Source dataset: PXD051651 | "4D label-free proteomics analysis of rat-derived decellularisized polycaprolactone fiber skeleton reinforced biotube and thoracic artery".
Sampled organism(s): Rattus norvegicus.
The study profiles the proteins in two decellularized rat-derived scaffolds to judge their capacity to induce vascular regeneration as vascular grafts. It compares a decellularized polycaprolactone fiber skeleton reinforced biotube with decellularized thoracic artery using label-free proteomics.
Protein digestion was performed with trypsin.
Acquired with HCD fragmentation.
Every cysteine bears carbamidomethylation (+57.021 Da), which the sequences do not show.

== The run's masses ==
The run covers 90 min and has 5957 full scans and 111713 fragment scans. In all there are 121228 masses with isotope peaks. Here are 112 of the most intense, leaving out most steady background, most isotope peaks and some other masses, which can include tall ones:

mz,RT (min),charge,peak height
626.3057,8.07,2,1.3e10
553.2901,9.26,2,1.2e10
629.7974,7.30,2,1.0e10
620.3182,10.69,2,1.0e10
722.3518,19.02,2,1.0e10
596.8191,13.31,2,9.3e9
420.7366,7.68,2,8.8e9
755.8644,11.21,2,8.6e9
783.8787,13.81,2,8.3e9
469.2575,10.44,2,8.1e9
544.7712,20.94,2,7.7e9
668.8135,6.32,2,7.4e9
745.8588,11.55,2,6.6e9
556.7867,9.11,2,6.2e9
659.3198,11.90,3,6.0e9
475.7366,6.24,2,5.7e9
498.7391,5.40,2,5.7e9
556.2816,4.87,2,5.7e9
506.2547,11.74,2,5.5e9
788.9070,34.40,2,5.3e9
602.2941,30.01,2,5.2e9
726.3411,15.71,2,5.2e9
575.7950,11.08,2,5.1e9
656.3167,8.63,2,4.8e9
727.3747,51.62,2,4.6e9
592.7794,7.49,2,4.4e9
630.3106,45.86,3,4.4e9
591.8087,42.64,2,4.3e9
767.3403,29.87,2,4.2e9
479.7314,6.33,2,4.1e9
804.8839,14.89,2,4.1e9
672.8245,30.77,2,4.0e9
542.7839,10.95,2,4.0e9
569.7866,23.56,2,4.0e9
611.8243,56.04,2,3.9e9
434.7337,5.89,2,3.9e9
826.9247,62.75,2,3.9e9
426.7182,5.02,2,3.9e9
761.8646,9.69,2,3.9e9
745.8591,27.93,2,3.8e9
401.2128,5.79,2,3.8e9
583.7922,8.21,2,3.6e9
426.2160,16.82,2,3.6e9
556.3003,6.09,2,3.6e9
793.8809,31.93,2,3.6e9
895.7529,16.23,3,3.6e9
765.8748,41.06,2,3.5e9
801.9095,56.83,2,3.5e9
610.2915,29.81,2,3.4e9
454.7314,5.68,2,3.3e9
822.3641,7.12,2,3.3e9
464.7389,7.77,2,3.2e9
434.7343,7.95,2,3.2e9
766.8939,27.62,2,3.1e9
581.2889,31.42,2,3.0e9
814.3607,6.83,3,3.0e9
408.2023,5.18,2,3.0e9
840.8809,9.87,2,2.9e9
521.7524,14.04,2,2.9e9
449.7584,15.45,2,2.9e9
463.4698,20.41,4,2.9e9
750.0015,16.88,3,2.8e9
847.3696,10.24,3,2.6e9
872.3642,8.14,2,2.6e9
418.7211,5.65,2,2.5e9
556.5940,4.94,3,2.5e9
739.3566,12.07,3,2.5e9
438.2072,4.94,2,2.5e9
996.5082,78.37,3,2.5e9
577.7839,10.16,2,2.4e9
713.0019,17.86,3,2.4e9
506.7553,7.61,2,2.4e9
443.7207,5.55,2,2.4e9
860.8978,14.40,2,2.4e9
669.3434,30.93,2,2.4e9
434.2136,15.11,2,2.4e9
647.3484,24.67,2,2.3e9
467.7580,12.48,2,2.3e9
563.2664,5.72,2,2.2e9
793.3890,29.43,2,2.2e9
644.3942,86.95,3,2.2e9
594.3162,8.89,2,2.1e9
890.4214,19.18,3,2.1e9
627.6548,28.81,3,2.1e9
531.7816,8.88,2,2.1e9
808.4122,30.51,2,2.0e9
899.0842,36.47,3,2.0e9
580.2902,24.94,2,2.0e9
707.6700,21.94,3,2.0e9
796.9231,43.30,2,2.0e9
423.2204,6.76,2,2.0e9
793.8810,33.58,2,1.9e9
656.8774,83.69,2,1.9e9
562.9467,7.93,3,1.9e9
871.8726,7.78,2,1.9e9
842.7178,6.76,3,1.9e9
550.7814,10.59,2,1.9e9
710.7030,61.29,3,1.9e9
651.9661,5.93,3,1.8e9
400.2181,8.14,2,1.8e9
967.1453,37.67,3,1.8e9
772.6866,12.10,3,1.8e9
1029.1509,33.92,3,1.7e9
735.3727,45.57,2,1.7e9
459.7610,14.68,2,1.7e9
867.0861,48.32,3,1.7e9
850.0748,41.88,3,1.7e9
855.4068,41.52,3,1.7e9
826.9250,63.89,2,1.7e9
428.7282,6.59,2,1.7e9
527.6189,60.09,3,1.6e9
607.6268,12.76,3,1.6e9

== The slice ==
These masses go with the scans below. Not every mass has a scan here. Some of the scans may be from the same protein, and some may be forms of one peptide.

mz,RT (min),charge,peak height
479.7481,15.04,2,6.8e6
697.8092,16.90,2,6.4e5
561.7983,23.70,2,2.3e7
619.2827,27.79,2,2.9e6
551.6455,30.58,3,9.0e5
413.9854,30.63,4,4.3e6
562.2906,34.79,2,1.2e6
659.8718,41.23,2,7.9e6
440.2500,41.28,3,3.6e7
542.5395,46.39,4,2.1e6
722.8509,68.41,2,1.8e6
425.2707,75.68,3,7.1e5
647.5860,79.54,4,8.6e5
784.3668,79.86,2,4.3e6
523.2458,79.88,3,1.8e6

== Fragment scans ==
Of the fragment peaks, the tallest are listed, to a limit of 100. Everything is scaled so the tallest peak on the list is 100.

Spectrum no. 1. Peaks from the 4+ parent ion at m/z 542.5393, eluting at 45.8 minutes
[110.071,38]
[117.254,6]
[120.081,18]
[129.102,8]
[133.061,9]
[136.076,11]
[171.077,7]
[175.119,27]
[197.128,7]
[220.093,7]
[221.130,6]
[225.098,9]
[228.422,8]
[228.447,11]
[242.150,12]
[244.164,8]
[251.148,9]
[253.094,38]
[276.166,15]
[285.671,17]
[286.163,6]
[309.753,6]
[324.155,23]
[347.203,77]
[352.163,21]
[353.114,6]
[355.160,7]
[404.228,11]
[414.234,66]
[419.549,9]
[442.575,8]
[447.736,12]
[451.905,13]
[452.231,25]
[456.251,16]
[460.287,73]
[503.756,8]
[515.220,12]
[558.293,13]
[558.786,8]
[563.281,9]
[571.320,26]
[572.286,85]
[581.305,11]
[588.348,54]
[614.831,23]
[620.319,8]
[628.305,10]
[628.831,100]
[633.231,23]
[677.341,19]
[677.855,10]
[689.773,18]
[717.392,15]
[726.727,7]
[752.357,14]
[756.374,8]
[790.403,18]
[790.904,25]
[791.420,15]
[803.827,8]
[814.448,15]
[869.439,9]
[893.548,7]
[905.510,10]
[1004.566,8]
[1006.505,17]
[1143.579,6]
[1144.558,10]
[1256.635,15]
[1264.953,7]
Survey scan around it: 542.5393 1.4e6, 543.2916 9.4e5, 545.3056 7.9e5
Top candidate: DHVYLQLHHLPPEQLATR - 99%
From: Succinate dehydrogenase [ubiquinone] flavoprotein subunit, mitochondrial (Sdha, Q920L2)
Ions assigned: 628.831 b10++ | 572.286 b9++ | 347.203 y3+ | 460.287 y4+ | 414.234 int. QLAT | 588.348 y5+ | 253.094 b2+ | 110.071 immonium H | 175.119 y1+ | 571.320 y5-NH3+ | 790.904 b13++ isotope | 324.155 int. PPE | 352.163 b3+ | 790.403 b13++ | 1006.505 b8+ | 285.671 y5-H2O++ | 456.251 y8++ | 717.392 y6+ | 276.166 y2+ | 814.448 y7+ | 1256.635 b10+ | 451.905 b11+++ | 515.220 b4+ | 242.150 int. LQ | 447.736 y8-NH3++ | 136.076 immonium Y | 628.305 b5+ | 869.439 b7+ | 419.549 b10+++ | 563.281 b9-H2O++ | 225.098 a2+ | 251.148 int. LH | 756.374 b6+ | 620.319 b10-NH3++ | 503.756 b8++ | 355.160 int. PEQ | 286.163 y5-NH3++ | 1143.579 b9+

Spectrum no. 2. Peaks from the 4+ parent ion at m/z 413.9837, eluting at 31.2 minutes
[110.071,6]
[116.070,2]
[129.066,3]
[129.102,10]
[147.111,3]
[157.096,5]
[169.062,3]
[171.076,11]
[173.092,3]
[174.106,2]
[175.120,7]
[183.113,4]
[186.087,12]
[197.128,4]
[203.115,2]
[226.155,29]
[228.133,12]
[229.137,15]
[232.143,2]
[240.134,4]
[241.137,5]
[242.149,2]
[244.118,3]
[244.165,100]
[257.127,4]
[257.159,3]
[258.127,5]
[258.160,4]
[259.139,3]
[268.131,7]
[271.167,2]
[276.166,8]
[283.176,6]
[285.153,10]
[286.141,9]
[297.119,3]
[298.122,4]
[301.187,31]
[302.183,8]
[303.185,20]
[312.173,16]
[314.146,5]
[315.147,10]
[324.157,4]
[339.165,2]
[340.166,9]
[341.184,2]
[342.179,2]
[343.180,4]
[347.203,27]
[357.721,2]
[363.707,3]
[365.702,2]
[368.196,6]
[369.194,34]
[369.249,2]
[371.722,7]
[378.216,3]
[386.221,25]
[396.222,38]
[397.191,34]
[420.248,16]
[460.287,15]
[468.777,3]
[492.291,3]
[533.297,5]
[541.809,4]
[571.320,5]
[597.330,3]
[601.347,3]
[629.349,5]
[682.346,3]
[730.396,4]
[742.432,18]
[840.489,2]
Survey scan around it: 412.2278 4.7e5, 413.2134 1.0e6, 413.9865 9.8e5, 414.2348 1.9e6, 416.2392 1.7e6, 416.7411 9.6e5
Against scan 1, the neutral mass is about 514.22 Da lighter. The peaks in common include scan 1's y1+, y2+, y3+ and y4+. Moved by the same mass, divided by the ion's charge: that scan's b6+ to 242.149 (b2+ here), b8+ to 492.291 (b4+ here), b9+ to 629.349 (b5+ here), b10++ to 371.722 (b6++ here), b13++ to 533.297 (b9++ here).
Top candidate: LQLHHLPPEQLATR - 90%
From: Succinate dehydrogenase [ubiquinone] flavoprotein subunit, mitochondrial (Sdha, Q920L2)
Ions assigned: 347.203 y3+ | 742.432 b6+ | 420.248 b7++ | 460.287 y4+ | 276.166 y2+ | 371.722 b6++ | 175.120 y1+ | 110.071 immonium H | 533.297 b9++ | 629.349 b5+ | 571.320 y5-NH3+ | 258.160 y2-H2O+ | 492.291 b4+ | 597.330 b10++ | 259.139 y2-NH3+ | 468.777 b8++ | 242.149 b2+ | 174.106 y3++

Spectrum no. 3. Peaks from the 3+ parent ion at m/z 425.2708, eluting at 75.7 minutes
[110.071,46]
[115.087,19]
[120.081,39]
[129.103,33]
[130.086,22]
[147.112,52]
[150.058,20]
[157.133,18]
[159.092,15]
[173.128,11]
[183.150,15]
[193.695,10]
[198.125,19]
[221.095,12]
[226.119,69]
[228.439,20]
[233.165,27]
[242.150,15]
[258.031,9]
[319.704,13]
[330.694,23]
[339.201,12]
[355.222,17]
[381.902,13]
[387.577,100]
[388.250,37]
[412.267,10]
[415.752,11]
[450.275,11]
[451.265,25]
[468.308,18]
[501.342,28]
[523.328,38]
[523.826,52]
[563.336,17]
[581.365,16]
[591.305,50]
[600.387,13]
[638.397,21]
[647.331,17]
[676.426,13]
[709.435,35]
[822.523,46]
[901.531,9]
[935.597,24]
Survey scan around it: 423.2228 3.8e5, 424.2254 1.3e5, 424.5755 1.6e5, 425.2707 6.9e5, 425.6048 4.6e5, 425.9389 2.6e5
Top candidate: LPQILAHLGALK - 99%
From: Queuosine 5'-phosphate N-glycosylase/hydrolase (Qng1, A6KAK3)
Ions assigned: 387.577 y11+++ | 147.112 y1+ | 523.826 y10-NH3++ | 110.071 immonium H | 822.523 y8+ | 388.250 y4+ | 709.435 y7+ | 129.103 y1-H2O+ | 501.342 y5+ | 935.597 y9+ | 130.086 y1-NH3+ | 638.397 y6+ | 468.308 y9++ | 355.222 y7++ | 183.150 a2+ | 242.150 int. LGA | 319.704 y6++ | 339.201 b3+

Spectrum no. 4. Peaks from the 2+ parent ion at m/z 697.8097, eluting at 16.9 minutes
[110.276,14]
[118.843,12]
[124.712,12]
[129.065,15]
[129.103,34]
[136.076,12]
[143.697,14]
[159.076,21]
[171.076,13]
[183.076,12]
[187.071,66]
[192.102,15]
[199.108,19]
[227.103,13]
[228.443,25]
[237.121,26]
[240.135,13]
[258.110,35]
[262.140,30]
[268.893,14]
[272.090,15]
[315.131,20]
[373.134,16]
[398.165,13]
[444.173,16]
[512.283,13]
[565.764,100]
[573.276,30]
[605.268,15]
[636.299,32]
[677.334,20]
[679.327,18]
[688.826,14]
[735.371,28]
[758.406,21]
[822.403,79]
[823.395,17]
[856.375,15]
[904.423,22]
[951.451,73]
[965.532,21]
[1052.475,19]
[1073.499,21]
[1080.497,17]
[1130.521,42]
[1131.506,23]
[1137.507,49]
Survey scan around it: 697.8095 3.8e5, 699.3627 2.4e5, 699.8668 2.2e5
Top candidate: AN[Deamidated]AGEESVM[Oxidation]NLDK - 98%
From: Succinate dehydrogenase [ubiquinone] flavoprotein subunit, mitochondrial (Sdha, Q920L2)
Ions assigned: 822.403 y7+ | 951.451 y8+ | 187.071 b2+ | 1137.507 y10+ | 258.110 b3+ | 129.103 y1-H2O+ | 636.299 y5+ | 262.140 y2+ | 735.371 y6+ | 159.076 a2+ | 758.406 y7-CH4SO+ | 315.131 b4+ | 1080.497 y9+ | 444.173 b5+ | 373.134 int. N[Deamidated]AGE

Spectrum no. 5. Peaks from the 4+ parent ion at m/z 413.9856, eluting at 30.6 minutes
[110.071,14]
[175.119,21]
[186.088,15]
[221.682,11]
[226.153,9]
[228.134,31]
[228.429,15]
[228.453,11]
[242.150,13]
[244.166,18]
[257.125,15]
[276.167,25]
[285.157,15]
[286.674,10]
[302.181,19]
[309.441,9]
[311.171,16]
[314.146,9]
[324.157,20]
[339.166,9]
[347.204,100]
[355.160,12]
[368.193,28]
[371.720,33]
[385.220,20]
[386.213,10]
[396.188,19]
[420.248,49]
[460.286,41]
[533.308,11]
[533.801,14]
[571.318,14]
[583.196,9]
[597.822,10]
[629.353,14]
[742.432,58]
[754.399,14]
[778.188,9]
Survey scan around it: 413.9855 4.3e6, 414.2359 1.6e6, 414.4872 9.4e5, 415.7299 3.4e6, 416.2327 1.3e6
Same precursor as scan 2. Shared peaks include that scan's b5+, b6+, b6++, b7++, y1+, y2+, y3+ and y4+.
Top candidate: LQLHHLPPEQLATR - 99%
From: Succinate dehydrogenase [ubiquinone] flavoprotein subunit, mitochondrial (Sdha, Q920L2)
Ions assigned: 347.204 y3+ | 742.432 b6+ | 420.248 b7++ | 460.286 y4+ | 371.720 b6++ | 276.167 y2+ | 175.119 y1+ | 324.157 int. PPE | 110.071 immonium H | 629.353 b5+ | 571.318 y5-NH3+ | 242.150 b2+ | 355.160 int. PEQ

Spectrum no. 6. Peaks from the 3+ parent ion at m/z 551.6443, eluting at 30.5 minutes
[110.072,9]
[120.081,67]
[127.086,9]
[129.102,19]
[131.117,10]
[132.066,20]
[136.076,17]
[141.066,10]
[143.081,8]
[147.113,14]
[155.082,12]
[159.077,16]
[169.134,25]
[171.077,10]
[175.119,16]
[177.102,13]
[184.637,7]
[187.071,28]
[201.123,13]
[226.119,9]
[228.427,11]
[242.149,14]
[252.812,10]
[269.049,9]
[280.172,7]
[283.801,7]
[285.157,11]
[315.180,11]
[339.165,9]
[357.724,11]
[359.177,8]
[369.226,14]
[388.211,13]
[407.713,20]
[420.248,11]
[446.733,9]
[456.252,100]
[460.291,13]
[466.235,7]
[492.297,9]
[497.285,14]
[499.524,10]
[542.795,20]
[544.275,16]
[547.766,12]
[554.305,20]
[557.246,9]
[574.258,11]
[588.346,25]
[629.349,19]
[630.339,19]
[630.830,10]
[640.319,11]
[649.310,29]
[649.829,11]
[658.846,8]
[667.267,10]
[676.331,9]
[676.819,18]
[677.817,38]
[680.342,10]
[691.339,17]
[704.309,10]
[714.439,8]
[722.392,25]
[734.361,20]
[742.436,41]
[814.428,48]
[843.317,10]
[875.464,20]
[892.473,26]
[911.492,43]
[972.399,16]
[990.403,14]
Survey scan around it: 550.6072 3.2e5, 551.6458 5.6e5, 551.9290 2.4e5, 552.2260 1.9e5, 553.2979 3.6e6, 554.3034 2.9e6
The same neutral mass as scan 5, at another charge and at about the same time. The peaks in common include that scan's b2+, b5+, b6+, b7++, y1+ and y4+.
Top candidate: LQLHHLPPEQLATR - 99%
From: Succinate dehydrogenase [ubiquinone] flavoprotein subunit, mitochondrial (Sdha, Q920L2)
Ions assigned: 456.252 y8++ | 814.428 y7+ | 911.492 y8+ | 742.436 b6+ | 588.346 y5+ | 629.349 b5+ | 175.119 y1+ | 242.149 b2+ | 388.211 int. LHH | 460.291 y4+ | 420.248 b7++ | 315.180 b5++ | 110.072 immonium H | 492.297 b4+ | 714.439 a6+

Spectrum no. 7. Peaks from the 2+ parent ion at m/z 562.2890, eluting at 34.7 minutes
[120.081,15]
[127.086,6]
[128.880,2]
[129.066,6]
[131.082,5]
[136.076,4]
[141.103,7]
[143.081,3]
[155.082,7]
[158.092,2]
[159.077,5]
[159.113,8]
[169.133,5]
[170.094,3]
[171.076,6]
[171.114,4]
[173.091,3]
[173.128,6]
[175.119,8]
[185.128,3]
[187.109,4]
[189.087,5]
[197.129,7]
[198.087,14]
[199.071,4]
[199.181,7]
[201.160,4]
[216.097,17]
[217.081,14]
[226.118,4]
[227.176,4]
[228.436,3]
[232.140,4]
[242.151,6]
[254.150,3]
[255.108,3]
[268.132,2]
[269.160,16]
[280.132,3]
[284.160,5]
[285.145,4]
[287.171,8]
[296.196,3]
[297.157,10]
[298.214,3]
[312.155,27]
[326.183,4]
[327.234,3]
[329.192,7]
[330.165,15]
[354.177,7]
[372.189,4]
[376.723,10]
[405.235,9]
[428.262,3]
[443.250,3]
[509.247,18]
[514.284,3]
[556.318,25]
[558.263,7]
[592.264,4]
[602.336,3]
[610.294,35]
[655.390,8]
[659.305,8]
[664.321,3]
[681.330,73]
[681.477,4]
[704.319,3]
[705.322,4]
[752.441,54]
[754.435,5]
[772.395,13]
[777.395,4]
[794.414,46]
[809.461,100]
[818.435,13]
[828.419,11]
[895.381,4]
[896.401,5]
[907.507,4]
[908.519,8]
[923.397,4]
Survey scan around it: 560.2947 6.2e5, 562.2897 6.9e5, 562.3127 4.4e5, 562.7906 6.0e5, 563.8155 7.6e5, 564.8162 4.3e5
Top candidate: N[Deamidated]TIIATGGYGR - 98%
From: Succinate dehydrogenase [ubiquinone] flavoprotein subunit, mitochondrial (Sdha, Q920L2)
Ions assigned: 681.330 y7+ | 794.414 y8+ | 610.294 y6+ | 312.155 b3-H2O+ | 509.247 y5+ | 216.097 int. TGG | 330.165 b3+ | 198.087 int. TGG-H2O | 217.081 b2+ | 175.119 y1+ | 189.087 a2+ | 907.507 y9+ | 232.140 y2+ | 199.071 b2-H2O+ | 136.076 immonium Y | 777.395 y8-NH3+ | 443.250 b4+ | 514.284 b5+ | 298.214 int. IIA | 158.092 y1-NH3+

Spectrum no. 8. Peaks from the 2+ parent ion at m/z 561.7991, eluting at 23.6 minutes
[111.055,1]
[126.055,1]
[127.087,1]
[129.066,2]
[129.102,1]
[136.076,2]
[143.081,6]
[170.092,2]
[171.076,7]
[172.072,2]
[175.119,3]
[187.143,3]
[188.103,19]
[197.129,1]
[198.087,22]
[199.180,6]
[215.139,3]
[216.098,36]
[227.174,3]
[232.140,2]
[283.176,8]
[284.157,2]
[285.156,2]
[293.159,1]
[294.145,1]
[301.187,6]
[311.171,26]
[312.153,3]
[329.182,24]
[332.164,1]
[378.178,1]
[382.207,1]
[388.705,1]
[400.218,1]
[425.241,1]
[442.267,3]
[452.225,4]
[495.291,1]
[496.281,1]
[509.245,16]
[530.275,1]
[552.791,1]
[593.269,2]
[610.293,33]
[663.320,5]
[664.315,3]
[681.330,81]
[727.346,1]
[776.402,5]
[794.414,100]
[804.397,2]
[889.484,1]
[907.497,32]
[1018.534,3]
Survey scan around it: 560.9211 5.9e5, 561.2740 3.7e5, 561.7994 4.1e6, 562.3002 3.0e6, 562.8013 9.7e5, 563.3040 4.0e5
Relative to scan 7, the neutral mass is about 0.98 Da lighter. The peaks in common include that scan's y1+, y2+, y5+, y6+, y7+, y8+ and y9+. Moved by the same mass: scan 7's b2+ to 216.098, b3+ to 329.182, b4+ to 442.267.
Top candidate: NTIIATGGYGR - 99%
From: Succinate dehydrogenase [ubiquinone] flavoprotein subunit, mitochondrial (Sdha, Q920L2)
Ions assigned: 794.414 y8+ | 681.330 y7+ | 216.098 b2+ | 610.293 y6+ | 907.497 y9+ | 311.171 b3-H2O+ | 329.182 b3+ | 198.087 b2-H2O+ | 188.103 a2+ | 509.245 y5+ | 301.187 a3+ | 199.180 int. II-CO | 776.402 y8-H2O+ | 663.320 y7-H2O+ | 452.225 y4+ | 175.119 y1+ | 312.153 b3-NH3+ | 227.174 int. II | 187.143 int. TI-CO | 442.267 b4+ | 215.139 int. TI | 136.076 immonium Y | 593.269 y6-NH3+ | 232.140 y2+ | 495.291 b5-H2O+ | 388.705 y8-H2O++ | 889.484 y9-H2O+ | 378.178 y3-NH3+ | 197.129 int. TI-H2O | 496.281 b5-NH3+ | 552.791 prec-H2O++ | 332.164 y7-H2O++ | 425.241 b4-NH3+

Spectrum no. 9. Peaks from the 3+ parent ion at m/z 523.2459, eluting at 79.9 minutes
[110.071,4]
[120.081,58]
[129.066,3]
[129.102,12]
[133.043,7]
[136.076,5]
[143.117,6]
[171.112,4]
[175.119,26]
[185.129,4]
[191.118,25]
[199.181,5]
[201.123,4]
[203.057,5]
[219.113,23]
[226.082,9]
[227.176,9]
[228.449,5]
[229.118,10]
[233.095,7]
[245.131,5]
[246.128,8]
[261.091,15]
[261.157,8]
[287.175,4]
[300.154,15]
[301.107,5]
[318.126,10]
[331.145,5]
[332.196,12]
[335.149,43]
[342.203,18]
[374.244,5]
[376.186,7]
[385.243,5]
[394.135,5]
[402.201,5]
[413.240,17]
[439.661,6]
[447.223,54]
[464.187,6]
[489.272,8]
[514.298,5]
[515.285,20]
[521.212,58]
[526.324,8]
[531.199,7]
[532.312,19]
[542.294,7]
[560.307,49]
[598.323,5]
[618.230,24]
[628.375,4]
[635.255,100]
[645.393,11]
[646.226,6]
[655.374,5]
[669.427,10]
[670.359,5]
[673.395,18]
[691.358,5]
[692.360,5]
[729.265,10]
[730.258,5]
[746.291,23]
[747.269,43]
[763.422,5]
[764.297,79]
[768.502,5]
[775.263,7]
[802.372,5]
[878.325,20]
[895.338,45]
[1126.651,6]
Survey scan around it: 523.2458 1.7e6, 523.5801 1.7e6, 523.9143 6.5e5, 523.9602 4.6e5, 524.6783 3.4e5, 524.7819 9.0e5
Top candidate: FALDLLMENGECR - 99%
From: Succinate dehydrogenase [ubiquinone] flavoprotein subunit, mitochondrial (Sdha, Q920L2)
Ions assigned: 635.255 y5+ | 764.297 y6+ | 521.212 y4+ | 120.081 immonium F | 447.223 b4+ | 560.307 b5+ | 895.338 y7+ | 335.149 y2+ | 747.269 y6-NH3+ | 175.119 y1+ | 191.118 a2+ | 618.230 y5-NH3+ | 746.291 y6-H2O+ | 219.113 b2+ | 532.312 a5+ | 342.203 int. LDL | 673.395 b6+ | 413.240 int. ALDL | 261.091 int. ME | 300.154 int. ALD | 332.196 b3+ | 645.393 a6+ | 229.118 int. LD | 227.176 int. LL | 542.294 b5-H2O+ | 133.043 immonium C(cam) | 233.095 int. ME-CO | 439.661 y7-NH3++ | 464.187 y3+ | 245.131 int. LM | 655.374 b6-H2O+ | 199.181 int. LL-CO | 185.129 int. AL | 201.123 int. LD-CO

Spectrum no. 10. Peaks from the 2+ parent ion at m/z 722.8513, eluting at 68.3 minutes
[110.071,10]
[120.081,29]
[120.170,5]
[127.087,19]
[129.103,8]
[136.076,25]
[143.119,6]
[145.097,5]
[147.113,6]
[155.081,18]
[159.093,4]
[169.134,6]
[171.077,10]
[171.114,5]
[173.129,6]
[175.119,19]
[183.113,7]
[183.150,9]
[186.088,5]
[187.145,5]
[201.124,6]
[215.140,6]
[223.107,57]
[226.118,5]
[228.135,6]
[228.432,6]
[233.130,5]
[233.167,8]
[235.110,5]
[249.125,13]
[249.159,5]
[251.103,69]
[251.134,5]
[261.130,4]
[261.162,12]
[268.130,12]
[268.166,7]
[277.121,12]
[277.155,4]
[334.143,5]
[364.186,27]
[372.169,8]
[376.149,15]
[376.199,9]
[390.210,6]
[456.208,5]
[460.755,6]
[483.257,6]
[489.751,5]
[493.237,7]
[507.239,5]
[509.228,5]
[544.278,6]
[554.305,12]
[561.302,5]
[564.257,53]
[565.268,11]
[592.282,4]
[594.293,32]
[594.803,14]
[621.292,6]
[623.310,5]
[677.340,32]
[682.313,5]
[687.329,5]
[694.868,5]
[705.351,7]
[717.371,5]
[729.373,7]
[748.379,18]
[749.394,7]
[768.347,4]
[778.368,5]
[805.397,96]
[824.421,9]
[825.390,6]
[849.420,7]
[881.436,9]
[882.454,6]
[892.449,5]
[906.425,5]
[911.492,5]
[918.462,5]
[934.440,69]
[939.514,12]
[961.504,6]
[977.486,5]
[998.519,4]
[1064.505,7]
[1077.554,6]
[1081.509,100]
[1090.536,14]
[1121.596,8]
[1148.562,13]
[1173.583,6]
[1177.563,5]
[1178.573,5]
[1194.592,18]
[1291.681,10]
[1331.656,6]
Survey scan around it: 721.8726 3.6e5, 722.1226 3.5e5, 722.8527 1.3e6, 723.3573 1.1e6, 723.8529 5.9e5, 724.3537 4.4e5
Top candidate: SYIFEGALGMSNR - 99%
From: Vacuolar ATPase assembly factor VMA21 (Vma21, A0ABK0M2Z8)
Ions assigned: 1081.509 y10+ | 805.397 y8+ | 251.103 b2+ | 934.440 y9+ | 223.107 a2+ | 564.257 y5+ | 677.340 y6+ | 120.081 immonium F | 364.186 b3+ | 136.076 immonium Y | 175.119 y1+ | 748.379 y7+ | 1194.592 y11+ | 249.125 int. FE-CO | 261.162 int. IF | 277.121 int. FE | 376.199 y3+ | 881.436 b8+ | 233.167 int. IF-CO | 493.237 b4-H2O+ | 143.119 int. LG-CO | 1178.573 y11-NH3+ isotope | 249.159 int. YI-CO | 1177.563 y11-NH3+ | 507.239 y4+ | 171.114 int. LG | 277.155 int. YI | 768.347 b7+

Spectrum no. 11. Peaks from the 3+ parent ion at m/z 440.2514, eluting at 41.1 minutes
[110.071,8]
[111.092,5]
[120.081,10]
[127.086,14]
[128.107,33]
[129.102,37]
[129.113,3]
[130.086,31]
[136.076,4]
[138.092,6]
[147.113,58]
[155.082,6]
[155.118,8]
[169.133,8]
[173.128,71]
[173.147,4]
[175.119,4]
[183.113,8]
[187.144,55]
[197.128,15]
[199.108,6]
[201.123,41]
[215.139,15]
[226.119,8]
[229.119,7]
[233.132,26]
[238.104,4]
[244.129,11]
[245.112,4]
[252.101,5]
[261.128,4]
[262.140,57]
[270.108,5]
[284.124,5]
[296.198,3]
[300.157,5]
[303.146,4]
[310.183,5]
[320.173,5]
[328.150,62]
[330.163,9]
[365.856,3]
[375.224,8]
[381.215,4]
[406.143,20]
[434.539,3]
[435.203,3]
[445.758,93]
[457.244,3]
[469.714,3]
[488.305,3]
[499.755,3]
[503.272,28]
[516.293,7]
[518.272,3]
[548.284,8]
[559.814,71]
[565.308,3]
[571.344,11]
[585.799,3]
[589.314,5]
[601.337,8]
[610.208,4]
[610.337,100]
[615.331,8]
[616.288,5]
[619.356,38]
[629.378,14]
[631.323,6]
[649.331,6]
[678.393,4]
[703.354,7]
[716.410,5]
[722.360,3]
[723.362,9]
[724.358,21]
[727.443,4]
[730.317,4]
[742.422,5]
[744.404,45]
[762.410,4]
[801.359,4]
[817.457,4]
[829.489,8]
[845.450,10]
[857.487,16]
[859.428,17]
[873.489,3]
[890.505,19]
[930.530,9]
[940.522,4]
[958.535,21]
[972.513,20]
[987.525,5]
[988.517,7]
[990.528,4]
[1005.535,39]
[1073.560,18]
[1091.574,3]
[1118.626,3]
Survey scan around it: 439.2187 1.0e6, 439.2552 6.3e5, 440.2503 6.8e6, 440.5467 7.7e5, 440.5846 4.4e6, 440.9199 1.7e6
Top candidate: VTLDYRPVIDK - 99%
From: Succinate dehydrogenase [ubiquinone] flavoprotein subunit, mitochondrial (Sdha, Q920L2)
Ions assigned: 610.337 y10++ | 445.758 y7++ | 559.814 y9++ | 173.128 a2+ | 147.113 y1+ | 262.140 y2+ | 187.144 int. TL-CO | 201.123 b2+ | 1005.535 y8+ | 129.102 y1-H2O+ | 130.086 y1-NH3+ | 503.272 y8++ | 890.505 y7+ | 215.139 int. TL | 197.128 int. PV | 244.129 y2-H2O+ | 571.344 y5+ | 845.450 b7+ | 169.133 int. PV-CO | 375.224 y3+ | 183.113 b2-H2O+ | 548.284 int. LDYR | 601.337 y10-H2O++ | 229.119 int. LD | 516.293 int. YRPV | 988.517 y8-NH3+ | 320.173 int. YR | 987.525 y8-H2O+ | 817.457 a7+ | 136.076 immonium Y | 245.112 y2-NH3+ | 727.443 y6+ | 129.113 immonium R | 296.198 b3-H2O+ | 873.489 y7-NH3+ | 1118.626 y9+

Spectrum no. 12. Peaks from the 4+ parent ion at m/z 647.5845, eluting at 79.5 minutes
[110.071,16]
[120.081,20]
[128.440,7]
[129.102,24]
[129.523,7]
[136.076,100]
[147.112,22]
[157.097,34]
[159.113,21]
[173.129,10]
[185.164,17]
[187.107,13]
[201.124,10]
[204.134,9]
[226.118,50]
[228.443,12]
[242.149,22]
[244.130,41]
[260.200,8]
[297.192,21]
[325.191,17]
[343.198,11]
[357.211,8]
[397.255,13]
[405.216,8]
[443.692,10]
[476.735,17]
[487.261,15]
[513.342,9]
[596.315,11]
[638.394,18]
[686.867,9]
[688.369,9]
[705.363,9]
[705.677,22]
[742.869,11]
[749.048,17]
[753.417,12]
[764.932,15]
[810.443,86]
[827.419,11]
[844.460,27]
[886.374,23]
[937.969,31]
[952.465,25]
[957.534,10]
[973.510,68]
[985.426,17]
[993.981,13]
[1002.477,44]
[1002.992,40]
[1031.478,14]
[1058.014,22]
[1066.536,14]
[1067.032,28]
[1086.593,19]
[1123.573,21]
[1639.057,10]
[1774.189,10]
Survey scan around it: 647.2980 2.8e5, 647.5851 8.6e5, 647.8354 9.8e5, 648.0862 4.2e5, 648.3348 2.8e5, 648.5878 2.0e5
Top candidate: VGSVLQEGCEKVSQLYGDLQHLK - 99%
From: Succinate dehydrogenase [ubiquinone] flavoprotein subunit, mitochondrial (Sdha, Q920L2)
Ions assigned: 136.076 immonium Y | 810.443 y7+ | 973.510 y8+ | 226.118 b3-H2O+ | 1002.477 y17++ | 244.130 b3+ | 157.097 b2+ | 937.969 y16++ | 1067.032 y18++ isotope | 129.102 a2+ | 242.149 int. LQ | 1058.014 y18-NH3++ | 147.112 y1+ | 159.113 int. SV-CO | 1086.593 y9+ | 638.394 y5+ | 325.191 b4-H2O+ | 749.048 y19+++ | 110.071 immonium H | 764.932 y13++ | 487.261 y8++ | 1066.536 y18++ | 993.981 y17-NH3++ | 187.107 int. SV | 397.255 y3+ | 753.417 y6+ | 343.198 b4+ | 742.869 b14-NH3++ | 405.216 int. QLY | 260.200 y2+ | 357.211 int. EKV

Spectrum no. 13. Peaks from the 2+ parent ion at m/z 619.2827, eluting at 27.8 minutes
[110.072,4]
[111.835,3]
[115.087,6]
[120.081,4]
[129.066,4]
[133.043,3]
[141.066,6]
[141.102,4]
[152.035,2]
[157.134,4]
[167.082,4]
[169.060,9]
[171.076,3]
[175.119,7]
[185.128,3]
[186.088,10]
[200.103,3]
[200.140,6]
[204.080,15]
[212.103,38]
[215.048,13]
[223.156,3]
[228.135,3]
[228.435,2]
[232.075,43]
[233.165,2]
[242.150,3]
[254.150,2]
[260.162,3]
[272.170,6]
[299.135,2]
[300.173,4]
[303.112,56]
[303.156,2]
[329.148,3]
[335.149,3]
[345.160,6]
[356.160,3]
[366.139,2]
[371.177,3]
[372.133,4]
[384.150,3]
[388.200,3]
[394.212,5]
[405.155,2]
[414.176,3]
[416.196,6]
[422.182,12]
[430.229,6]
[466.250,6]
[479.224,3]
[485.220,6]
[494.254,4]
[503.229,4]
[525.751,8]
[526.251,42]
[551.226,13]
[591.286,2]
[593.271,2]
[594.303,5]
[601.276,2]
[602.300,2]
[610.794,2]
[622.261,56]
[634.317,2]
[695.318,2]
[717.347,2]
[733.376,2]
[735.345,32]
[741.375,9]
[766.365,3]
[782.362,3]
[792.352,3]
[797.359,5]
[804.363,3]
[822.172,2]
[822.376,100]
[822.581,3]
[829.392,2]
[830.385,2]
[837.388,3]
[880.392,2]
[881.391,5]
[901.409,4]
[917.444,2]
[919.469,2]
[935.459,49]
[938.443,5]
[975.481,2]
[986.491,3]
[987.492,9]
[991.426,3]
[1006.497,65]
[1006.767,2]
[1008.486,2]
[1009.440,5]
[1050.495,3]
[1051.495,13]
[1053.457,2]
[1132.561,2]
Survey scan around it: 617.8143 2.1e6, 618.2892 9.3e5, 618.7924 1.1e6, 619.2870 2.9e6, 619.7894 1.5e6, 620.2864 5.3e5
Top candidate: ACALSIAESCR - 90%
From: Succinate dehydrogenase [ubiquinone] flavoprotein subunit, mitochondrial (Sdha, Q920L2)
Ions assigned: 822.376 y7+ | 1006.497 y9+ | 303.112 b3+ | 622.261 y5+ | 935.459 y8+ | 232.075 b2+ | 735.345 y6+ | 204.080 a2+ | 551.226 y4+ | 422.182 y3+ | 175.119 y1+ | 485.220 b5-H2O+ | 345.160 int. CAL | 416.196 b4+ | 503.229 b5+ | 157.134 int. AL-CO | 335.149 y2+ | 388.200 a4+ | 133.043 immonium C(cam) | 804.363 y7-H2O+ | 185.128 int. AL | 917.444 y8-H2O+ | 405.155 y3-NH3+

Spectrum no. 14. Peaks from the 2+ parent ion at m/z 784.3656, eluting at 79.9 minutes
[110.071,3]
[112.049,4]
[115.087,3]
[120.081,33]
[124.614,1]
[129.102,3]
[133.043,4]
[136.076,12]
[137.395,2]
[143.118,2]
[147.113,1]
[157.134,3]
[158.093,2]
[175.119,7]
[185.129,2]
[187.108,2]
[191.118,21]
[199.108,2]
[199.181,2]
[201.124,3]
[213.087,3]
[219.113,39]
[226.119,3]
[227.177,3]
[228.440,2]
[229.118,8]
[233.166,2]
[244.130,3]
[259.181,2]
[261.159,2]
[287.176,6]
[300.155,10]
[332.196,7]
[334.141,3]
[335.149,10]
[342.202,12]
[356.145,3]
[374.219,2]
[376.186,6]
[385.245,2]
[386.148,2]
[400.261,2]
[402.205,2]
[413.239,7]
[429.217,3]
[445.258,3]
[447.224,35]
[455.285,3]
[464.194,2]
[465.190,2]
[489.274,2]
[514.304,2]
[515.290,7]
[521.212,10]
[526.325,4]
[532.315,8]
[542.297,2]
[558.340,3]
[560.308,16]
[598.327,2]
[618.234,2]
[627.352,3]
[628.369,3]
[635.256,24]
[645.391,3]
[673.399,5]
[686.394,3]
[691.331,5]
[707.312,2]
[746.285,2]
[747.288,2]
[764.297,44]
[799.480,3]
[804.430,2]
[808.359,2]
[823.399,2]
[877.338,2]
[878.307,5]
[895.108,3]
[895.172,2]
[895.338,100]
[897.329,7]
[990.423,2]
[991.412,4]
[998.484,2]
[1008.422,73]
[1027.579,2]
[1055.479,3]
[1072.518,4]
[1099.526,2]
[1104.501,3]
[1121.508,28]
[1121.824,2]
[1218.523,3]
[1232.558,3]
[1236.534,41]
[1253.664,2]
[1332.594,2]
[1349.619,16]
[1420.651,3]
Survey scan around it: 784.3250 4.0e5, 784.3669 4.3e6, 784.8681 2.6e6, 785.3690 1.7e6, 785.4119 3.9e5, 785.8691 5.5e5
Same neutral mass as scan 9, in a different charge state and at about the same time. Shared peaks include scan 9's b5+, y1+, y2+, y3+, y4+, y5+, y6+ and y7+.
Top candidate: FALDLLMENGECR - 99%
From: Succinate dehydrogenase [ubiquinone] flavoprotein subunit, mitochondrial (Sdha, Q920L2)
Ions assigned: 895.338 y7+ | 1008.422 y8+ | 764.297 y6+ | 1236.534 y10+ | 219.113 b2+ | 447.224 b4+ | 120.081 immonium F | 1121.508 y9+ | 635.256 y5+ | 191.118 a2+ | 1349.619 y11+ | 560.308 b5+ | 342.202 int. LDL | 521.212 y4+ | 300.155 int. ALD | 335.149 y2+ | 229.118 int. LD | 532.315 a5+ | 175.119 y1+ | 413.239 int. ALDL | 332.196 b3+ | 878.307 y7-NH3+ | 133.043 immonium C(cam) | 157.134 int. AL-CO | 201.124 int. LD-CO | 227.177 int. LL | 1420.651 y12+ | 1218.523 y10-H2O+ | 455.285 int. LDLL | 429.217 b4-H2O+ | 185.129 int. AL | 199.181 int. LL-CO | 746.285 y6-H2O+ | 464.194 y3+ | 618.234 y5-NH3+ | 804.430 b7+ | 1332.594 y11-NH3+ | 158.093 y1-NH3+ | 542.297 b5-H2O+

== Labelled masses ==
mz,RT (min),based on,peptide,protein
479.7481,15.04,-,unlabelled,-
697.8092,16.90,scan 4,AN[Deamidated]AGEESVM[Oxidation]NLDK,Sdha
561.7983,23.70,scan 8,NTIIATGGYGR,Sdha
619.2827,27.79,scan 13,ACALSIAESCR,Sdha
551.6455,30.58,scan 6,LQLHHLPPEQLATR,Sdha
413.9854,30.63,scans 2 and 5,LQLHHLPPEQLATR,Sdha
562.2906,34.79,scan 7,N[Deamidated]TIIATGGYGR,Sdha
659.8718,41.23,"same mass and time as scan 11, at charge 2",VTLDYRPVIDK,Sdha
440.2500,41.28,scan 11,VTLDYRPVIDK,Sdha
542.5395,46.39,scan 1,DHVYLQLHHLPPEQLATR,Sdha
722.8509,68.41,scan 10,SYIFEGALGMSNR,Vma21
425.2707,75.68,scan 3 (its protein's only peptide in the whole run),LPQILAHLGALK,Qng1 (rests on one peptide)
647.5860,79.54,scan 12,VGSVLQEGCEKVSQLYGDLQHLK,Sdha
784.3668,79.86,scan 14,FALDLLMENGECR,Sdha
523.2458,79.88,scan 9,FALDLLMENGECR,Sdha

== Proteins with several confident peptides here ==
- Scans 1, 2, 4, 5, 6, 7, 8, 9, 11, 12, 13 and 14: 8 peptides of Succinate dehydrogenase [ubiquinone] flavoprotein subunit, mitochondrial (Sdha, Q920L2). These scans cover residues 212-224, 243-253, 354-371, 458-468, 478-490, 520-542 and 629-639 of its 656 residues.